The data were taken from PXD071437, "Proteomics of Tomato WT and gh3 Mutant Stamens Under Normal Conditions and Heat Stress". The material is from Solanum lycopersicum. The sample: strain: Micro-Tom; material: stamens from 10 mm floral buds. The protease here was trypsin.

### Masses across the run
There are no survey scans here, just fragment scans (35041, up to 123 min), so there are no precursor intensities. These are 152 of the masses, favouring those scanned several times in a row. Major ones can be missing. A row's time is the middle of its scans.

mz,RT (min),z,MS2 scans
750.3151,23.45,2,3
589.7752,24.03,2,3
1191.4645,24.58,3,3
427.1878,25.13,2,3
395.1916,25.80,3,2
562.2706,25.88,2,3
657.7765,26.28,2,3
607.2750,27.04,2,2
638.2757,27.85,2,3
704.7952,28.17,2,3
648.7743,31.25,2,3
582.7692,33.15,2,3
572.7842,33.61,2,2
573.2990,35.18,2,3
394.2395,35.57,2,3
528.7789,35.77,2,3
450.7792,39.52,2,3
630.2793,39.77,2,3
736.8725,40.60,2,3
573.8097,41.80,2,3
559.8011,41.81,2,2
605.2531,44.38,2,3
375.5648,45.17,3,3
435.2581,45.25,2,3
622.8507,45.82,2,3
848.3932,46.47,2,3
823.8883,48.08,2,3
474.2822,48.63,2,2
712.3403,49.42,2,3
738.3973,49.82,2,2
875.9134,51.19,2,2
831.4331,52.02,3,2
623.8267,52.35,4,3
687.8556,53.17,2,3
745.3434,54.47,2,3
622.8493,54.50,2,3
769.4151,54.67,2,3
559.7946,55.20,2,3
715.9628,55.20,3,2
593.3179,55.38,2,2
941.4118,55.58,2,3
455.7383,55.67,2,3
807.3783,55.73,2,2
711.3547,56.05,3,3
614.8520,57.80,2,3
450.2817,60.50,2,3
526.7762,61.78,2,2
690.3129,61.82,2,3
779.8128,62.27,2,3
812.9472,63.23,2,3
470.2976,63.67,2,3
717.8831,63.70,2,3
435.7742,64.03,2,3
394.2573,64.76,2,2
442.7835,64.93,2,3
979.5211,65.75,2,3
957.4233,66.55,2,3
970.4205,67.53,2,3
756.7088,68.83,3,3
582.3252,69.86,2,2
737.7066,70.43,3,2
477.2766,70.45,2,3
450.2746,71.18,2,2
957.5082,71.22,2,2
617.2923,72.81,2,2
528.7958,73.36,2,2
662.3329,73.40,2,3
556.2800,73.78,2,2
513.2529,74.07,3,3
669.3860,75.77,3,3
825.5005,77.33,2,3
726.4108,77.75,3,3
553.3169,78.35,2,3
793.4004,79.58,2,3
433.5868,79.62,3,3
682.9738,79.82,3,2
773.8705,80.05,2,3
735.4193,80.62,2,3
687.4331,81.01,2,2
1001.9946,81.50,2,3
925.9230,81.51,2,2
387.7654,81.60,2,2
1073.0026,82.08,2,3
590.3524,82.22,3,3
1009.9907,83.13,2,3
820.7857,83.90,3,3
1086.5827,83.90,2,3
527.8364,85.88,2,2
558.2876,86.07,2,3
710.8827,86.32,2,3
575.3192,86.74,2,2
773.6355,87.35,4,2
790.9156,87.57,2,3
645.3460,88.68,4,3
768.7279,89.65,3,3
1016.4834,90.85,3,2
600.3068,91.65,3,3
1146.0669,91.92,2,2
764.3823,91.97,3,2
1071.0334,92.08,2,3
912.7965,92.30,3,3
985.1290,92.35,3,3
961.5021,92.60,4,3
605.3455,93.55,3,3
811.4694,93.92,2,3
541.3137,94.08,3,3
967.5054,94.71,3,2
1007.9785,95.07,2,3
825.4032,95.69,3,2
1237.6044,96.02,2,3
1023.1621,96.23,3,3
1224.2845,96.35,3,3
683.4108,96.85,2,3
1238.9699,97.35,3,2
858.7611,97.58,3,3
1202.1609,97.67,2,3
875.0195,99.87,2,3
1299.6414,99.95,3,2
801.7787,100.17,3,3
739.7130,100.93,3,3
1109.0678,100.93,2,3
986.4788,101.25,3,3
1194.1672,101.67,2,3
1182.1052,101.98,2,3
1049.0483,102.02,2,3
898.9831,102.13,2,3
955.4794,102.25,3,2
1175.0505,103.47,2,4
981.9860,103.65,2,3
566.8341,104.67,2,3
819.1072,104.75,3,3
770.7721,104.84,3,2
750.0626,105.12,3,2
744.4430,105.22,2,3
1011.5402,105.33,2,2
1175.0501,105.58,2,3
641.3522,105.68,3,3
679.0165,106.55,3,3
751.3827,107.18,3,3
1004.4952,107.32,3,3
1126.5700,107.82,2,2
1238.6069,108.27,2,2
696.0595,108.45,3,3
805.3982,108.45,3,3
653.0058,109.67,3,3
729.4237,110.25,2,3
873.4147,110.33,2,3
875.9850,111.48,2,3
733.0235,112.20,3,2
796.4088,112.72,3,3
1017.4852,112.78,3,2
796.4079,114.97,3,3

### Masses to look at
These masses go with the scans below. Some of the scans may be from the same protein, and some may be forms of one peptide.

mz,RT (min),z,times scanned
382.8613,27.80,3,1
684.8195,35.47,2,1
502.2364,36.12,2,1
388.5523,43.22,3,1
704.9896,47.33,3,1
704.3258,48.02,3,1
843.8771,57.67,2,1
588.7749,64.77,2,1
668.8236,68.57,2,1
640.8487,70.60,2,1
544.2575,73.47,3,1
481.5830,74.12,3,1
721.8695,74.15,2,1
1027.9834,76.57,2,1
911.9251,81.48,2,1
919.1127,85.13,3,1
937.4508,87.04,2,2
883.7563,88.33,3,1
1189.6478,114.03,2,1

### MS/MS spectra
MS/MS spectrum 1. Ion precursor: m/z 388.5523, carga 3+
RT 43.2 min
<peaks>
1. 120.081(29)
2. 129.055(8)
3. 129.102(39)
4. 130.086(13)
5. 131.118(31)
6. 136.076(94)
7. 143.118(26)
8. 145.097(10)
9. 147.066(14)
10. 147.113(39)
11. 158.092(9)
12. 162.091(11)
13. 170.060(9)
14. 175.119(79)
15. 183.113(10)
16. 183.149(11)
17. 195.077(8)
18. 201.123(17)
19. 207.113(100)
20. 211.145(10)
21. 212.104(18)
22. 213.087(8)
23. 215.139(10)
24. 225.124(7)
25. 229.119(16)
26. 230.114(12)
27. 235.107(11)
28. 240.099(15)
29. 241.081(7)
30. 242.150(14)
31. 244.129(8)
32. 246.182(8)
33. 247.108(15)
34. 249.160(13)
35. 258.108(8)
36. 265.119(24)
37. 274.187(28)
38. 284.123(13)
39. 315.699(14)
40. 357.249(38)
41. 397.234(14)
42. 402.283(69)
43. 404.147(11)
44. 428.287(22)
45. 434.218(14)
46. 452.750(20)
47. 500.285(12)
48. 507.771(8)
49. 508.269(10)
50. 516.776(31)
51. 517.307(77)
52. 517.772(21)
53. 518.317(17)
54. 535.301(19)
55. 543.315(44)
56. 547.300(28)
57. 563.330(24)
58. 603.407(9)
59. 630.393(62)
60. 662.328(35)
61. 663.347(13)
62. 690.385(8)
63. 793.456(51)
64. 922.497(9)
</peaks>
Top hit: LQEYLDKVR (secure)
Peak assignments: 136.076 (imm(Y)), 158.092 (y1-NH3), 175.119 (y1), 225.124 (b2-NH3), 242.150 (b2), 274.187 (y2), 315.699 (y5++), 397.234 (y6++), 402.283 (y3), 452.750 (y7-H2O++), 500.285 (y4-NH3), 516.776 (y8-H2O++), 517.307 (y4), 630.393 (y5), 793.456 (y6), 922.497 (y7)

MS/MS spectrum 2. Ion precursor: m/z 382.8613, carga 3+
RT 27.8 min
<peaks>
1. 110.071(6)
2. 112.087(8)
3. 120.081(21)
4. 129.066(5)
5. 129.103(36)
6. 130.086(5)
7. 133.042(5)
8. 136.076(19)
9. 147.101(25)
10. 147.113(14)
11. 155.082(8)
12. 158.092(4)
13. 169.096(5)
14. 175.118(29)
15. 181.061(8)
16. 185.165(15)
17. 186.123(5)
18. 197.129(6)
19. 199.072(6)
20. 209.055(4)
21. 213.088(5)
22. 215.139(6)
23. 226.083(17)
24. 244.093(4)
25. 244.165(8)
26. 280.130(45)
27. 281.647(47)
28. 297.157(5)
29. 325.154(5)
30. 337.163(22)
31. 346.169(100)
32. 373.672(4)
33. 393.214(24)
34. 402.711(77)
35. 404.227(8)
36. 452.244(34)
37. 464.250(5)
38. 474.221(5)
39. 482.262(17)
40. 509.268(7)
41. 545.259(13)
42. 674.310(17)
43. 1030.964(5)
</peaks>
Top hit: ENVIEAC[+57.0215]RR (secure)
Peak assignments: 112.087 (imm(R-NH3)), 133.042 (imm(C(cam))), 158.092 (y1-NH3), 175.118 (y1), 226.083 (b2-H2O), 244.093 (b2), 281.647 (y4++), 325.154 (b3-H2O), 337.163 (y5-H2O++), 346.169 (y5++), 402.711 (y6++), 452.244 (y7++), 474.221 (y3-NH3), 509.268 (y8++), 545.259 (y4-NH3), 674.310 (y5-NH3)

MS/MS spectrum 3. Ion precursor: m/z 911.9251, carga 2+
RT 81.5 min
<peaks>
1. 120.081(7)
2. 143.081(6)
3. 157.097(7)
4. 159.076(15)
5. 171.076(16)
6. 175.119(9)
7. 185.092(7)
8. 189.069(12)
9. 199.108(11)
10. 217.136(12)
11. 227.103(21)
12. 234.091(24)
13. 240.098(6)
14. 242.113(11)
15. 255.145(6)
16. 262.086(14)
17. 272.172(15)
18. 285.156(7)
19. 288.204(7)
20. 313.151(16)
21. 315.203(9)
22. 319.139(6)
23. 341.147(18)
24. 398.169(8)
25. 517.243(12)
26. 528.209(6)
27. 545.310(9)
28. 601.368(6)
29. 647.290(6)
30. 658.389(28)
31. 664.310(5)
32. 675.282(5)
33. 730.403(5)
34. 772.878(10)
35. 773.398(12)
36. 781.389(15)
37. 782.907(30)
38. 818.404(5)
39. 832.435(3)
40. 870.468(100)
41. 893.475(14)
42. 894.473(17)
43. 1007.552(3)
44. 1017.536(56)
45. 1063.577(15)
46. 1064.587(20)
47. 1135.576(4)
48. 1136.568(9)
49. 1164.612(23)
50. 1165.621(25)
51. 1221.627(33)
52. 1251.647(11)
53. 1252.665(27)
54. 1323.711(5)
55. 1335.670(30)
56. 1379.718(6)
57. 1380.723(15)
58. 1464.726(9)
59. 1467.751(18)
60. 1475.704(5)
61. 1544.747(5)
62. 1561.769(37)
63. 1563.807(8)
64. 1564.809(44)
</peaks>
Top hit: C[+57.0215]TPENGFFPDLSSVPR (secure)
Peak assignments: 120.081 (imm(F)), 175.119 (y1), 199.108 (int(TP)), 227.103 (int(PE)), 234.091 (a2), 255.145 (y2-NH3), 262.086 (b2), 272.172 (y2), 319.139 (int(NGF)), 341.147 (int(PEN)), 398.169 (int(PENG)), 545.310 (y5), 658.389 (y6), 772.878 (y14-NH3++), 781.389 (y14++), 870.468 (y8), 1017.536 (y9), 1164.612 (y10), 1165.621 (y10 13C), 1221.627 (y11), 1335.670 (y12), 1464.726 (y13), 1544.747 (y14-NH3), 1561.769 (y14)

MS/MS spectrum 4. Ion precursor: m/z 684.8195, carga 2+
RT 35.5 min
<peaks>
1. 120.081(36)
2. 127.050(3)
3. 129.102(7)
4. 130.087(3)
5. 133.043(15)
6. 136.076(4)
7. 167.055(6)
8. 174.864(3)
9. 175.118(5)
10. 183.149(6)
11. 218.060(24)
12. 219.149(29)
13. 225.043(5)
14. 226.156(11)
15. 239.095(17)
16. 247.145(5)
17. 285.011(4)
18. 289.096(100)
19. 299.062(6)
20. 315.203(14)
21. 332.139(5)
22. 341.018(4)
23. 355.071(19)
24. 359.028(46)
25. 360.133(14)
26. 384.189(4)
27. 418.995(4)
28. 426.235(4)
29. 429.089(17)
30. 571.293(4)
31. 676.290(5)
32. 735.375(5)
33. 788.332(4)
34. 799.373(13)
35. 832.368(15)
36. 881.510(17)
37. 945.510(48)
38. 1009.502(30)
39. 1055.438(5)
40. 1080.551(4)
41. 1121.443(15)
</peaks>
Top hit: C[+57.0215]GAAPITAM[+15.9949]M[+15.9949]SVK (probable)
Peak assignments: 129.102 (y1-H2O), 130.087 (y1-NH3), 133.043 (a1), 218.060 (b2), 289.096 (b3), 315.203 (y3-H2O), 332.139 (a4), 360.133 (b4), 735.375 (y7-CH4SO), 799.373 (y7), 945.510 (y9-CH4SO), 1009.502 (y9), 1080.551 (y10)

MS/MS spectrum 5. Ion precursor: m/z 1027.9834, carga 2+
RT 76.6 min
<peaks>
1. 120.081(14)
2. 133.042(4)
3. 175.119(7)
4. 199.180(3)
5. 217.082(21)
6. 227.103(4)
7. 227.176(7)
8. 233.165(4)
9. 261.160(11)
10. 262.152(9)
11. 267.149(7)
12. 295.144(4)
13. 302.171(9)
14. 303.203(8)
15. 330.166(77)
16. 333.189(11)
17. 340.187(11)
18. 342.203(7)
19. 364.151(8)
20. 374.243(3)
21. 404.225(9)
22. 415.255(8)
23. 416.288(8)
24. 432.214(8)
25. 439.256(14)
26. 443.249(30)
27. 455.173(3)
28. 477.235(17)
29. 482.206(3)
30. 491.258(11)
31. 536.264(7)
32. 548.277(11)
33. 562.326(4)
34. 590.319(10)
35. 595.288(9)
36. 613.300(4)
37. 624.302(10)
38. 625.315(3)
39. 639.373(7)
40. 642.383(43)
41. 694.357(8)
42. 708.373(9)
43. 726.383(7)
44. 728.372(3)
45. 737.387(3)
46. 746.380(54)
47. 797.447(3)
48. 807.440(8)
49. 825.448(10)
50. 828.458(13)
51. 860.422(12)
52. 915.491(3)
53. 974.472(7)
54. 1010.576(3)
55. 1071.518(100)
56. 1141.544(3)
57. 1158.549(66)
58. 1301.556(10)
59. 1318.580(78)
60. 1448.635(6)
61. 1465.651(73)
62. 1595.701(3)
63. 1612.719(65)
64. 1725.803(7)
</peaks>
Top hit: TDIIFFC[+57.0215]SPNNPTGSAASR (secure)
Peak assignments: 120.081 (imm(F)), 133.042 (imm(C(cam))), 175.119 (y1), 199.180 (int(II-CO)), 217.082 (b2), 227.176 (int(II)), 233.165 (int(IF-CO)), 261.160 (int(IF)), 262.152 (y2), 267.149 (int(FF-CO)), 295.144 (int(FF)), 302.171 (a3), 330.166 (b3), 333.189 (y3), 342.203 (int(DII)), 374.243 (int(IIF)), 404.225 (y4), 415.255 (a4), 443.249 (b4), 455.173 (int(FFC[+57.0215])), 491.258 (y5), 536.264 (y11++), 548.277 (y6), 562.326 (a5), 590.319 (b5), 728.372 (y8-H2O), 737.387 (b6), 746.380 (y8), 860.422 (y9), 974.472 (y10), 1071.518 (y11), 1158.549 (y12), 1301.556 (y13-NH3), 1318.580 (y13), 1448.635 (y14-NH3), 1465.651 (y14), 1595.701 (y15-NH3), 1612.719 (y15), 1725.803 (y16)

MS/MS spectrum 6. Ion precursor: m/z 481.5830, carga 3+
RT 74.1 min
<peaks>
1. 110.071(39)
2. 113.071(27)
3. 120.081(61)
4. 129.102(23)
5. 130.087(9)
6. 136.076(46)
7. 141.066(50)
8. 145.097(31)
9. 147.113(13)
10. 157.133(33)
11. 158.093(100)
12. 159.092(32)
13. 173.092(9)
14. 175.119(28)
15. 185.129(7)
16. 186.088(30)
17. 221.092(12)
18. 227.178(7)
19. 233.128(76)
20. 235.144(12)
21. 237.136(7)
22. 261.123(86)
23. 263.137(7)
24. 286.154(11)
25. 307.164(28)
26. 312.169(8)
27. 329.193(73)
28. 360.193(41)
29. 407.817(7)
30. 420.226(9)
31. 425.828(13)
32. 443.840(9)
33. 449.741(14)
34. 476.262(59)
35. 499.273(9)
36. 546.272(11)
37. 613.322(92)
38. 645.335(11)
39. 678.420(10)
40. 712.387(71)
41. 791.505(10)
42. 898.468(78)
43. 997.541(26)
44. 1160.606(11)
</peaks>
Top hit: NAPYVWVHFPGR (secure)
Peak assignments: 110.071 (imm(H)), 120.081 (imm(F)), 136.076 (imm(Y)), 158.093 (a2), 159.092 (imm(W)), 175.119 (y1), 186.088 (b2), 233.128 (int(PY-CO)), 235.144 (int(YV-CO)), 237.136 (int(VH)), 261.123 (int(PY)), 263.137 (int(YV)), 286.154 (int(VW)), 307.164 (y5++), 312.169 (y3-NH3), 329.193 (y3), 360.193 (int(PYV)), 449.741 (y7++), 476.262 (y4), 499.273 (y8++), 546.272 (int(PYVW)), 613.322 (y5), 712.387 (y6), 898.468 (y7), 997.541 (y8), 1160.606 (y9)

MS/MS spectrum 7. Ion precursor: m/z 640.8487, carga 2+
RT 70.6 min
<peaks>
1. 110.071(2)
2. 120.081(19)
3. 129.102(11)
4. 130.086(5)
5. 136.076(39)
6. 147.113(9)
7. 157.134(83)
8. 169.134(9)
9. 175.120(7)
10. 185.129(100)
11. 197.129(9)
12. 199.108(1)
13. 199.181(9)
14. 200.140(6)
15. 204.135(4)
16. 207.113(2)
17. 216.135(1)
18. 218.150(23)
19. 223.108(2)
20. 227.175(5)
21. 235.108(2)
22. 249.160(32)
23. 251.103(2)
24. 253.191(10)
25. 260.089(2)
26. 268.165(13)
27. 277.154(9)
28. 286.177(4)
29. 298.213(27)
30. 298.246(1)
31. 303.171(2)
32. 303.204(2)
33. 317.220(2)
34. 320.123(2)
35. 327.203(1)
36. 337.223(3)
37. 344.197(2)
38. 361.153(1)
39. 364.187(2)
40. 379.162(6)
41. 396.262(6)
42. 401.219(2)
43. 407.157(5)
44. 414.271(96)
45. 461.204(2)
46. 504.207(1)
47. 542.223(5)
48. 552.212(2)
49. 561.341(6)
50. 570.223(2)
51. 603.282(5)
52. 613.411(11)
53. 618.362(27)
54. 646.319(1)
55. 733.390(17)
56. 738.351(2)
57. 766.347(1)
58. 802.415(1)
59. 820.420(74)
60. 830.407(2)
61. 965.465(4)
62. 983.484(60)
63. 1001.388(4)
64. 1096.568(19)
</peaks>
Top hit: ALLYSDGFPVAK (secure)
Peak assignments: 120.081 (imm(F)), 129.102 (y1-H2O), 130.086 (y1-NH3), 136.076 (imm(Y)), 147.113 (y1), 157.134 (a2), 169.134 (int(PV-CO)), 185.129 (b2), 197.129 (int(PV)), 199.181 (int(LL-CO)), 200.140 (y2-H2O), 218.150 (y2), 223.108 (int(YS-CO)), 227.175 (int(LL)), 249.160 (int(LY-CO)), 251.103 (int(YS)), 260.089 (int(SDG)), 268.165 (int(PVA)), 277.154 (int(LY)), 298.213 (b3), 317.220 (y3), 320.123 (int(DGF)), 344.197 (int(FPV)), 364.187 (int(LYS)), 396.262 (y4-H2O), 401.219 (int(GFPV)), 407.157 (int(SDGF)), 414.271 (y4), 561.341 (y5), 618.362 (y6), 733.390 (y7), 802.415 (y8-H2O), 820.420 (y8), 965.465 (y9-H2O), 983.484 (y9), 1096.568 (y10)

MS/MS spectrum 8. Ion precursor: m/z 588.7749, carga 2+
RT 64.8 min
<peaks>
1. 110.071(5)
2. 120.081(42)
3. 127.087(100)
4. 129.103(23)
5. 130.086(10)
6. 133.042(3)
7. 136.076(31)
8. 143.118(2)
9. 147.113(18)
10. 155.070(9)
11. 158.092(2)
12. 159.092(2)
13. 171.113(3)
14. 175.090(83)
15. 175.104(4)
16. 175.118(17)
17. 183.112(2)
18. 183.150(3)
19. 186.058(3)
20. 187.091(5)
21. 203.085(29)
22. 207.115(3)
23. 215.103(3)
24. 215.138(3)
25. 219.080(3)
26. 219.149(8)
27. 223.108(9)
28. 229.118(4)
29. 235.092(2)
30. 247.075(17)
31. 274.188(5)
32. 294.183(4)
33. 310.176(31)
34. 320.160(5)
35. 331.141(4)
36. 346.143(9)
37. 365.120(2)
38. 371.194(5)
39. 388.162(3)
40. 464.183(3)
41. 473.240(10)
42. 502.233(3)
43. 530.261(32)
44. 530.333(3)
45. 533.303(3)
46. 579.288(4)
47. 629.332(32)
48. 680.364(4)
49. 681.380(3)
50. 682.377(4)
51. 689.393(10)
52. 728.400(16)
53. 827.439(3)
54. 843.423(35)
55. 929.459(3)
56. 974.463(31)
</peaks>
Top hit: AMMDVVGYYK (secure)
Peak assignments: 129.103 (y1-H2O), 130.086 (y1-NH3), 136.076 (imm(Y)), 147.113 (y1), 175.090 (a2), 203.085 (b2), 215.103 (int(DV)), 219.080 (int(MD-CO)), 247.075 (int(MD)), 310.176 (y2), 320.160 (int(VGY)), 346.143 (int(MDV)), 371.194 (int(DVVG)), 473.240 (y3), 530.261 (y4), 629.332 (y5), 728.400 (y6), 843.423 (y7), 974.463 (y8)

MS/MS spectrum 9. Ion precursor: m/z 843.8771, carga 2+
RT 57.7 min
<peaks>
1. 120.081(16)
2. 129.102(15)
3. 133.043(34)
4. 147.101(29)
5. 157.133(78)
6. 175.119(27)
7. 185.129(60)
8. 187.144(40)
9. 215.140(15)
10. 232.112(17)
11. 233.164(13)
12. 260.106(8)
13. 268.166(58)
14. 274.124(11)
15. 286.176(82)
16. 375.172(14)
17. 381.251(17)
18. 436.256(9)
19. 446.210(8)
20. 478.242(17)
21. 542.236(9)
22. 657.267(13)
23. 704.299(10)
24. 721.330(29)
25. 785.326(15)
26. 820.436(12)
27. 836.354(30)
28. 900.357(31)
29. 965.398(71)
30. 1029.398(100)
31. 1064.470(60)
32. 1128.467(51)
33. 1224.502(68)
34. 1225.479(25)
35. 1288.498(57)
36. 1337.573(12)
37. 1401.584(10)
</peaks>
Top hit: AITLC[+57.0215]VEDQDYM[+15.9949]GR (secure)
Peak assignments: 133.043 (imm(C(cam))), 157.133 (a2), 175.119 (y1), 185.129 (b2), 187.144 (int(IT-CO)), 215.140 (int(IT)), 232.112 (int(C[+57.0215]V-CO)), 260.106 (int(C[+57.0215]V)), 268.166 (b3-H2O), 274.124 (int(LC[+57.0215])), 286.176 (b3), 375.172 (int(TLC[+57.0215])), 381.251 (b4-H2O), 478.242 (y4-CH4SO), 542.236 (y4), 657.267 (y5), 721.330 (y6-CH4SO), 785.326 (y6), 836.354 (y7-CH4SO), 900.357 (y7), 965.398 (y8-CH4SO), 1029.398 (y8), 1064.470 (y9-CH4SO), 1128.467 (y9), 1224.502 (y10-CH4SO), 1288.498 (y10), 1337.573 (y11-CH4SO), 1401.584 (y11)

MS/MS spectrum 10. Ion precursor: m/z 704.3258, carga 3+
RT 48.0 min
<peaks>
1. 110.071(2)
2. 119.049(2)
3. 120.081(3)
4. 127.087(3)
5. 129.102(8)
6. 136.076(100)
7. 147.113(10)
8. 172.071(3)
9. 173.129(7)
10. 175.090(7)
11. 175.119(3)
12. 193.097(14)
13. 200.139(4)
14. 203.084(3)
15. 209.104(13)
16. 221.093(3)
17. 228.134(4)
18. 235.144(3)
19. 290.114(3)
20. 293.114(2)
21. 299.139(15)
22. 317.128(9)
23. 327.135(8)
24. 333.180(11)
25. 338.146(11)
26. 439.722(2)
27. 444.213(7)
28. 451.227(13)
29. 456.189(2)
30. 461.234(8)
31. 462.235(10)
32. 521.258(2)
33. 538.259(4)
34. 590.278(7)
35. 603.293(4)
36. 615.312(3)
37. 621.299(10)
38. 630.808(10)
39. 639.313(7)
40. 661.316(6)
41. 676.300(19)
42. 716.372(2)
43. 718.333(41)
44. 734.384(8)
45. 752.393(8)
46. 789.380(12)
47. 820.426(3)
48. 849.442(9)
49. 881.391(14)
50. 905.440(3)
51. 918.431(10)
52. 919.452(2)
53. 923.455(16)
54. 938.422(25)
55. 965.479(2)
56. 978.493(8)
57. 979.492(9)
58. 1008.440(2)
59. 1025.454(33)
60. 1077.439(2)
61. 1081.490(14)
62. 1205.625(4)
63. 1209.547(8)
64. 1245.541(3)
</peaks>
Top hit: AHELSTLNGYSGYGAEQGEK (secure)
Peak assignments: 110.071 (imm(H)), 129.102 (y1-H2O), 136.076 (imm(Y)), 147.113 (y1), 172.071 (int(NG)), 193.097 (int(GY-CO)), 200.139 (int(LN-CO)), 209.104 (b2), 221.093 (int(GY)), 228.134 (int(LN)), 333.180 (y3), 338.146 (b3), 444.213 (y4-NH3), 451.227 (b4), 461.234 (y4), 462.235 (b9++), 538.259 (b5), 590.278 (y5), 621.299 (b6-H2O), 639.313 (b6), 661.316 (y6), 718.333 (y7), 734.384 (b7-H2O), 752.393 (b7), 881.391 (y8), 905.440 (b9-H2O), 923.455 (b9), 938.422 (y9), 1008.440 (y10-NH3), 1025.454 (y10), 1245.541 (y12)

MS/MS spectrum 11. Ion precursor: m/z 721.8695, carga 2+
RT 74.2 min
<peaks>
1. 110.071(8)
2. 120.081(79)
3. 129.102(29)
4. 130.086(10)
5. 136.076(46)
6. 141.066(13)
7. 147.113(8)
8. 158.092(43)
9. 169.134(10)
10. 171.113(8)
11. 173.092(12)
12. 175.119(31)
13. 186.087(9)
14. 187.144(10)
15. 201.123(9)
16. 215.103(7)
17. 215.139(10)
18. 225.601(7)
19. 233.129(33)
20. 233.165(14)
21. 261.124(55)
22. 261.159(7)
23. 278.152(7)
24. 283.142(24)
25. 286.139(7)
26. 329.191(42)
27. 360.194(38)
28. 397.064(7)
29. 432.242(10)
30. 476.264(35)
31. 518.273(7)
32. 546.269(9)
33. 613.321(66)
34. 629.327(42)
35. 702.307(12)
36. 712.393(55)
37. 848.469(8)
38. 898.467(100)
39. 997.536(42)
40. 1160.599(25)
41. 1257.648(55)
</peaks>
Same neutral mass as scan 6, at another charge and at about the same time. The peaks in common include scan 6's y1, y3, y4, y5, y6, y7, y8 and y9.
Top hit: NAPYVWVHFPGR (secure)
Peak assignments: 110.071 (imm(H)), 120.081 (imm(F)), 136.076 (imm(Y)), 158.092 (a2), 175.119 (y1), 186.087 (b2), 233.129 (int(PY-CO)), 261.124 (int(PY)), 283.142 (b3), 329.191 (y3), 360.194 (int(PYV)), 476.264 (y4), 546.269 (int(PYVW)), 613.321 (y5), 629.327 (y10++), 712.393 (y6), 898.467 (y7), 997.536 (y8), 1160.599 (y9), 1257.648 (y10)

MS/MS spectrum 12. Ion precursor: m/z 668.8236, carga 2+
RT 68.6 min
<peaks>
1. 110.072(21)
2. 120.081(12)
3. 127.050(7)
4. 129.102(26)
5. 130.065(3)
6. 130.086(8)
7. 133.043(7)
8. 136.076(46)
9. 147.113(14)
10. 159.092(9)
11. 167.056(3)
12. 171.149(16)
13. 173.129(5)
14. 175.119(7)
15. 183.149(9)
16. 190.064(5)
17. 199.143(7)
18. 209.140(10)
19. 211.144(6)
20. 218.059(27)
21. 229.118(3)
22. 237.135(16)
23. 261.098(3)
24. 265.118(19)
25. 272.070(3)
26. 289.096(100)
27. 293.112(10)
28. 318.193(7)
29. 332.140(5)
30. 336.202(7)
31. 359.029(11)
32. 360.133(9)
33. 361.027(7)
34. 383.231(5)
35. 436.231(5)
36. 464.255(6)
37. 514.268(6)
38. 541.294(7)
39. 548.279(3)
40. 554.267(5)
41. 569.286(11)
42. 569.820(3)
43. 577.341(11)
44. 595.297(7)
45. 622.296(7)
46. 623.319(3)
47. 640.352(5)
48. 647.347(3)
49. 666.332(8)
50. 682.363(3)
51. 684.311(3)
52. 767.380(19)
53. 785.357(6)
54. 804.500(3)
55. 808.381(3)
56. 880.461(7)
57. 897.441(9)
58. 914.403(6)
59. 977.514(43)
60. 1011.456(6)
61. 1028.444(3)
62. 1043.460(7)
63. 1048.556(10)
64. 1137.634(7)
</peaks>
Against scan 4, the neutral mass is about 31.99 Da lighter. Shared peaks include that scan's b2, b3 and b4. Shifted by that mass: that scan's y7 to 767.380, y9 to 977.514, y10 to 1048.556.
Top hit: C[+57.0215]GAAPITAMMSVK (secure)
Peak assignments: 129.102 (y1-H2O), 130.086 (y1-NH3), 133.043 (a1), 147.113 (y1), 183.149 (int(PI-CO)), 190.064 (a2), 211.144 (int(PI)), 218.059 (b2), 261.098 (a3), 289.096 (b3), 332.140 (a4), 360.133 (b4), 383.231 (int(APIT)), 464.255 (y4), 514.268 (int(PITAM)), 595.297 (y5), 666.332 (y6), 767.380 (y7), 880.461 (y8), 977.514 (y9), 1048.556 (y10)

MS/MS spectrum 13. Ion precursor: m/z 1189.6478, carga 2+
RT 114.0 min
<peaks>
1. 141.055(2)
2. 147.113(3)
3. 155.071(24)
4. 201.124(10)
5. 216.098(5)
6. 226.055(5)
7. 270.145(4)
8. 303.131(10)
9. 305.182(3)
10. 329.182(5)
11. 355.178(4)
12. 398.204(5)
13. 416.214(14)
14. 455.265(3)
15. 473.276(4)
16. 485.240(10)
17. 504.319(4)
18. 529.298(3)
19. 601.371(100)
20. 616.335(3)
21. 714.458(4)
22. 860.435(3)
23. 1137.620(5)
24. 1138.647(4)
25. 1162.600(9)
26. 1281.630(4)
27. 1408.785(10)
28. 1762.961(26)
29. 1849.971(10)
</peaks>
Top hit: ISSQLSPWASALFEFLPPFIK (secure)
Peak assignments: 147.113 (y1), 201.124 (b2), 216.098 (int(SQ)), 270.145 (b3-H2O), 303.131 (int(SSQ)), 329.182 (int(SQL)), 355.178 (int(PWA)), 398.204 (b4-H2O), 416.214 (b4), 455.265 (int(FLPP)), 504.319 (y4), 529.298 (b5), 601.371 (y5), 616.335 (b6), 714.458 (y6), 1408.785 (y12), 1762.961 (y15), 1849.971 (y16)

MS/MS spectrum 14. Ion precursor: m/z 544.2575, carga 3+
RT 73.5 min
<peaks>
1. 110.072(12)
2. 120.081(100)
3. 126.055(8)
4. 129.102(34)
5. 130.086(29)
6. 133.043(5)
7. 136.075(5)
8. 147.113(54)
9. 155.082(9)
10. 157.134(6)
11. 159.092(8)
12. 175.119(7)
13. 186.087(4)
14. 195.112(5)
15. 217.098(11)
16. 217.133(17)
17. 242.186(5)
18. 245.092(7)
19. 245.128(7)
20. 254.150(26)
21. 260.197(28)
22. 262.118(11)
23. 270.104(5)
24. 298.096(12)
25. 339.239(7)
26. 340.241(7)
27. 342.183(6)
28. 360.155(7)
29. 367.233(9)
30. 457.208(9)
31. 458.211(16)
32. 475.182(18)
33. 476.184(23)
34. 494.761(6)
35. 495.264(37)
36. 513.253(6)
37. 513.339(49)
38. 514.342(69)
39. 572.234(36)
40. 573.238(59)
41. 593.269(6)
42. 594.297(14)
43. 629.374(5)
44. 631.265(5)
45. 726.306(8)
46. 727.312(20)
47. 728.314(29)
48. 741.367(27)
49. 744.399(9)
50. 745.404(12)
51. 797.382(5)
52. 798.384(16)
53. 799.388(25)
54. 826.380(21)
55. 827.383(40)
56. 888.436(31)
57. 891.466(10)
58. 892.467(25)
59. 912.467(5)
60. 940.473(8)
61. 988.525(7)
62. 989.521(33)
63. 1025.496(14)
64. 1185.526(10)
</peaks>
Top hit: FNAIC[+57.0215]HFFGYQAR (secure)
Peak assignments: 110.072 (imm(H)), 120.081 (imm(F)), 133.043 (imm(C(cam))), 136.075 (imm(Y)), 175.119 (y1), 245.092 (b2-NH3), 262.118 (b2), 513.253 (y8++), 593.269 (y9++), 594.297 (y5), 726.306 (b6-NH3), 741.367 (y6), 888.436 (y7), 1025.496 (y8), 1185.526 (y9)

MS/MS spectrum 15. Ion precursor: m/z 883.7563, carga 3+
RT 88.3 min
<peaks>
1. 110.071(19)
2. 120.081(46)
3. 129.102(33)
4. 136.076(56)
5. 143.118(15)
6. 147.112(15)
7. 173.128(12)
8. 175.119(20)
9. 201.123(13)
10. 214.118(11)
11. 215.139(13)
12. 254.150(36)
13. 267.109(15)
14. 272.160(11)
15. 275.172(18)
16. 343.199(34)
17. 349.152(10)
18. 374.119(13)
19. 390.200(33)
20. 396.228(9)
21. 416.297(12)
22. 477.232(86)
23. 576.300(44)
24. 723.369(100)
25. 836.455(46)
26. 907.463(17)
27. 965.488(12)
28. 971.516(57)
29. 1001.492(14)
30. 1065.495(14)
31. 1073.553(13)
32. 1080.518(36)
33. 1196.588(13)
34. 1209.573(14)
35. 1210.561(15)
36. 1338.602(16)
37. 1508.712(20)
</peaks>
Top hit: ASIASTYYANVGLEEN[+0.9840]EIFVSDGAK (secure)
Peak assignments: 120.081 (imm(F)), 129.102 (y1-H2O), 136.076 (imm(Y)), 147.112 (y1), 201.123 (y2-NH3), 214.118 (int(NV)), 254.150 (b3-H2O), 272.160 (b3), 275.172 (y3), 343.199 (b4), 349.152 (int(YAN)), 374.119 (int(EEN[+0.9840])), 390.200 (y4), 477.232 (y5), 576.300 (y6), 723.369 (y7), 836.455 (y8), 965.488 (y9), 1080.518 (y10), 1209.573 (y11), 1338.602 (y12), 1508.712 (y14)

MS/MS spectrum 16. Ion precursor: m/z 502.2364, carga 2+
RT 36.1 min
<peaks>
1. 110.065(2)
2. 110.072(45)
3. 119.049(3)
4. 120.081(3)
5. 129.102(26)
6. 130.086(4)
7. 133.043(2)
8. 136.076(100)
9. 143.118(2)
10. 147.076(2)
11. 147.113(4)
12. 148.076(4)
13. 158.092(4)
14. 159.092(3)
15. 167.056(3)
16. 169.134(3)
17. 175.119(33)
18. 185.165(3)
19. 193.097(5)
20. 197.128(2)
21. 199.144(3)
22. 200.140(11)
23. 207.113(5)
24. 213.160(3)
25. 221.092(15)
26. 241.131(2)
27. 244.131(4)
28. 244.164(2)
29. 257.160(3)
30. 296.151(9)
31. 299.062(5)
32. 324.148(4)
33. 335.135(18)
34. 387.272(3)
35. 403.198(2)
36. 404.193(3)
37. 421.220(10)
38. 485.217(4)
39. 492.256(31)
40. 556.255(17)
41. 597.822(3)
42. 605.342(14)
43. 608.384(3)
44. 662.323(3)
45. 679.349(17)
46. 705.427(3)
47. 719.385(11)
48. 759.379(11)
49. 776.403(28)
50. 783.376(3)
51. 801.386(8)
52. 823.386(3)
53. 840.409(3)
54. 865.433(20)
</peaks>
Top hit: YGNIAYM[+15.9949]R (secure)
Peak assignments: 136.076 (imm(Y)), 158.092 (y1-NH3), 175.119 (y1), 193.097 (a2), 221.092 (b2), 335.135 (b3), 421.220 (y3-CH4SO), 485.217 (y3), 492.256 (y4-CH4SO), 556.255 (y4), 605.342 (y5-CH4SO), 719.385 (y6-CH4SO), 776.403 (y7-CH4SO), 783.376 (y6), 840.409 (y7)

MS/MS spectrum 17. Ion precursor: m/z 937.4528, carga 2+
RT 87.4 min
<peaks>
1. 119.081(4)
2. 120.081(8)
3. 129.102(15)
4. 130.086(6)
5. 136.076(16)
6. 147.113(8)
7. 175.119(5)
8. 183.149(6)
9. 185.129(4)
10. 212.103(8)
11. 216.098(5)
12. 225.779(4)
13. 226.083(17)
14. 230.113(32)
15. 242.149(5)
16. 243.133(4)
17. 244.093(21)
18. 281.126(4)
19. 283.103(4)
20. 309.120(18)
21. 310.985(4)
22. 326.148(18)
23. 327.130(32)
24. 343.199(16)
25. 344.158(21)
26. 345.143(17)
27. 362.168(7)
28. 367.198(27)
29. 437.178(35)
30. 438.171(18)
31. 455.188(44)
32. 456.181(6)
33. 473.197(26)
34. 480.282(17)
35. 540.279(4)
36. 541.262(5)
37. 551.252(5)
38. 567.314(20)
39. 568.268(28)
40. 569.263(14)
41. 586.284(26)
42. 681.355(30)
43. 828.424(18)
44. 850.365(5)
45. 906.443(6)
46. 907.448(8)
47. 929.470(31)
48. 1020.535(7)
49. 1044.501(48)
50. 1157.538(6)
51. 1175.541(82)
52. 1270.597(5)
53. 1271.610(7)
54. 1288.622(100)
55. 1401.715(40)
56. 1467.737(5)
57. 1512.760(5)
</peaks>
Top hit: ENTQIIMDTFNSLGYK (secure)
Peak assignments: 120.081 (imm(F)), 129.102 (y1-H2O), 130.086 (y1-NH3), 136.076 (imm(Y)), 147.113 (y1), 212.103 (int(TQ-H2O)), 216.098 (a2), 226.083 (b2-H2O), 230.113 (int(TQ)), 242.149 (int(QI)), 244.093 (b2), 326.148 (int(NTQ-H2O)), 327.130 (b3-H2O), 343.199 (int(TQI)), 344.158 (int(NTQ)), 345.143 (b3), 367.198 (y3), 455.188 (b4-H2O), 473.197 (b4), 480.282 (y4), 567.314 (y5), 568.268 (b5-H2O), 569.263 (b5-NH3), 586.284 (b5), 681.355 (y6), 828.424 (y7), 929.470 (y8), 1044.501 (y9), 1157.538 (y10-H2O), 1175.541 (y10), 1271.610 (y11-NH3), 1288.622 (y11), 1401.715 (y12)

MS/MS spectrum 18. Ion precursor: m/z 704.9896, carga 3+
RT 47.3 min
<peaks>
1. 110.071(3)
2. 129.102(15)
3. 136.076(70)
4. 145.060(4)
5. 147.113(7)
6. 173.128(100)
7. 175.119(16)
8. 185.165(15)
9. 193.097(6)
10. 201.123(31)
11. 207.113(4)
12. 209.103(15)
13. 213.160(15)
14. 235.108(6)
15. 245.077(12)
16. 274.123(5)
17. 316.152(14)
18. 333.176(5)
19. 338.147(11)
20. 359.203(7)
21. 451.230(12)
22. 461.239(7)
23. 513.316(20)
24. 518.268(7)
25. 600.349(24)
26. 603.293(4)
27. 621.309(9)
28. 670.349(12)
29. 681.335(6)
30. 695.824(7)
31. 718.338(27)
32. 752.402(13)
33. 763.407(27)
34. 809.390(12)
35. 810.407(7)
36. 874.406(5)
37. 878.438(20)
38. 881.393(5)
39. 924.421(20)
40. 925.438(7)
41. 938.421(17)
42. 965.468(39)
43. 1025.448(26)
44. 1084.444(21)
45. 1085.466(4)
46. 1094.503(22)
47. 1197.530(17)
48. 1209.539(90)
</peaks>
Top hit: AHELSTLN[+0.9840]GYSGYGAEQGEK via the M+1 peak (probable)
Peak assignments: 110.071 (imm(H)), 129.102 (y1-H2O), 136.076 (imm(Y)), 147.113 (y1), 209.103 (b2), 316.152 (y3-NH3), 333.176 (y3), 338.147 (b3), 451.230 (b4), 461.239 (y4), 621.309 (b6-H2O), 718.338 (y7), 752.402 (b7), 881.393 (y8), 938.421 (y9), 1025.448 (y10)

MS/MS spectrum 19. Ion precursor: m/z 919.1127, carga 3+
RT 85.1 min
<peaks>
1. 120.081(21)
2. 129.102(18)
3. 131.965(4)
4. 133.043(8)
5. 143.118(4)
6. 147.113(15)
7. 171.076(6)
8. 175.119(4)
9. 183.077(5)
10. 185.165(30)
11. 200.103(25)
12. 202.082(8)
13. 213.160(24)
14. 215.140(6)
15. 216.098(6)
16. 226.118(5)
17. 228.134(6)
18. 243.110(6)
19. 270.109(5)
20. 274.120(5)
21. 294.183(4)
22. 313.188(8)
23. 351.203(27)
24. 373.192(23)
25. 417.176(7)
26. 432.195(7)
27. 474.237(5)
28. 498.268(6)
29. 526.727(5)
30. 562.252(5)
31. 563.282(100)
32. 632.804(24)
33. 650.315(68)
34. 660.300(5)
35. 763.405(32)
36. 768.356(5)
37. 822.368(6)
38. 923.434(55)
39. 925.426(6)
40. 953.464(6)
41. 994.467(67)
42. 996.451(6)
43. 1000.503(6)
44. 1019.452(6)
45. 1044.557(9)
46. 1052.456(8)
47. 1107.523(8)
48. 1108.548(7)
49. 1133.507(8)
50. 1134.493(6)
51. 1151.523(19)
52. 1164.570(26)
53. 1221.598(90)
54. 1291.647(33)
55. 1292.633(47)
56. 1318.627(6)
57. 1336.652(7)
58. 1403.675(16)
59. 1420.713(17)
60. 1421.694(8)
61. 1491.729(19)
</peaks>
Top hit: IVC[+57.0215]TSFNGASNIAQAGGLAC[+57.0215]LSPDGFK (secure)
Peak assignments: 120.081 (imm(F)), 129.102 (y1-H2O), 133.043 (imm(C(cam))), 147.113 (y1), 185.165 (a2), 200.103 (int(AQ)), 202.082 (int(SN)), 213.160 (b2), 216.098 (int(GAS)), 228.134 (int(NI)), 243.110 (int(NGA)), 270.109 (int(PDG)), 294.183 (y2), 313.188 (int(IAQ)), 351.203 (y3), 373.192 (b3), 417.176 (int(PDGF)), 432.195 (int(AC[+57.0215]LS)), 474.237 (b4), 563.282 (y5), 650.315 (y6), 763.405 (y7), 923.434 (y8), 994.467 (y9), 1019.452 (b10-H2O), 1133.507 (b11-H2O), 1134.493 (b11-NH3), 1151.523 (b11), 1164.570 (y11), 1221.598 (y12), 1292.633 (y13), 1318.627 (b13-NH3), 1403.675 (y14-NH3), 1420.713 (y14), 1491.729 (y15)

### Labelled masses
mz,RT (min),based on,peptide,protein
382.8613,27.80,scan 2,ENVIEAC[+57.0215]RR,Aminotransferase class I/classII large domain-containing protein (A0A3Q7HVG8)
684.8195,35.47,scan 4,C[+57.0215]GAAPITAM[+15.9949]M[+15.9949]SVK,Pyrophosphate--fructose 6-phosphate 1-phosphotransferase subunit alpha (A0A3Q7JDF2)
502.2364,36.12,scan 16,YGNIAYM[+15.9949]R,Aminotransferase class I/classII large domain-containing protein (A0A3Q7HVG8)
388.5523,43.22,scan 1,LQEYLDKVR,Pyrophosphate--fructose 6-phosphate 1-phosphotransferase subunit alpha (A0A3Q7JDF2)
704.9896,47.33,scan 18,AHELSTLN[+0.9840]GYSGYGAEQGEK via the M+1 peak,Aminotransferase class I/classII large domain-containing protein (A0A3Q7HVG8)
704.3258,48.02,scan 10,AHELSTLNGYSGYGAEQGEK,Aminotransferase class I/classII large domain-containing protein (A0A3Q7HVG8)
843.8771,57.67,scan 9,AITLC[+57.0215]VEDQDYM[+15.9949]GR,Pyrophosphate--fructose 6-phosphate 1-phosphotransferase subunit alpha (A0A3Q7JDF2)
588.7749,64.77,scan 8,AMMDVVGYYK,Aminotransferase class I/classII large domain-containing protein (A0A3Q7HVG8)
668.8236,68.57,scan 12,C[+57.0215]GAAPITAMMSVK,Pyrophosphate--fructose 6-phosphate 1-phosphotransferase subunit alpha (A0A3Q7JDF2)
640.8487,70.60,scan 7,ALLYSDGFPVAK,Aminotransferase class I/classII large domain-containing protein (A0A3Q7HVG8)
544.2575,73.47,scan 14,FNAIC[+57.0215]HFFGYQAR,Pyrophosphate--fructose 6-phosphate 1-phosphotransferase subunit alpha (A0A3Q7JDF2)
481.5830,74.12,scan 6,NAPYVWVHFPGR,Aminotransferase class I/classII large domain-containing protein (A0A3Q7HVG8)
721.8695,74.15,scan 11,NAPYVWVHFPGR,Aminotransferase class I/classII large domain-containing protein (A0A3Q7HVG8)
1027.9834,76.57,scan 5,TDIIFFC[+57.0215]SPNNPTGSAASR,Aminotransferase class I/classII large domain-containing protein (A0A3Q7HVG8)
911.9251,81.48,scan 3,C[+57.0215]TPENGFFPDLSSVPR,Aminotransferase class I/classII large domain-containing protein (A0A3Q7HVG8)
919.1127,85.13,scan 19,IVC[+57.0215]TSFNGASNIAQAGGLAC[+57.0215]LSPDGFK,Aminotransferase class I/classII large domain-containing protein (A0A3Q7HVG8)
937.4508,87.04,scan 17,ENTQIIMDTFNSLGYK,Aminotransferase class I/classII large domain-containing protein (A0A3Q7HVG8)
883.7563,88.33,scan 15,ASIASTYYANVGLEEN[+0.9840]EIFVSDGAK,Aminotransferase class I/classII large domain-containing protein (A0A3Q7HVG8)
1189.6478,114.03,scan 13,ISSQLSPWASALFEFLPPFIK,Pyrophosphate--fructose 6-phosphate 1-phosphotransferase subunit alpha (A0A3Q7JDF2)

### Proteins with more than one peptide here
- Scans 1, 4, 9, 12, 13 and 14: 5 peptides of Pyrophosphate--fructose 6-phosphate 1-phosphotransferase subunit alpha (LOC101246811, A0A3Q7JDF2). These scans cover residues 355-375, 421-433, 479-491, 552-565 and 569-577 of its 617 residues.
- Scans 2, 3, 5, 6, 7, 8, 10, 11, 15, 16, 17, 18 and 19: 11 peptides of Aminotransferase class I/classII large domain-containing protein (LOC101252192, A0A3Q7HVG8). These scans cover residues 117-136, 140-164, 210-252, 322-333, 338-390, 396-407 and 447-455 of its 461 residues.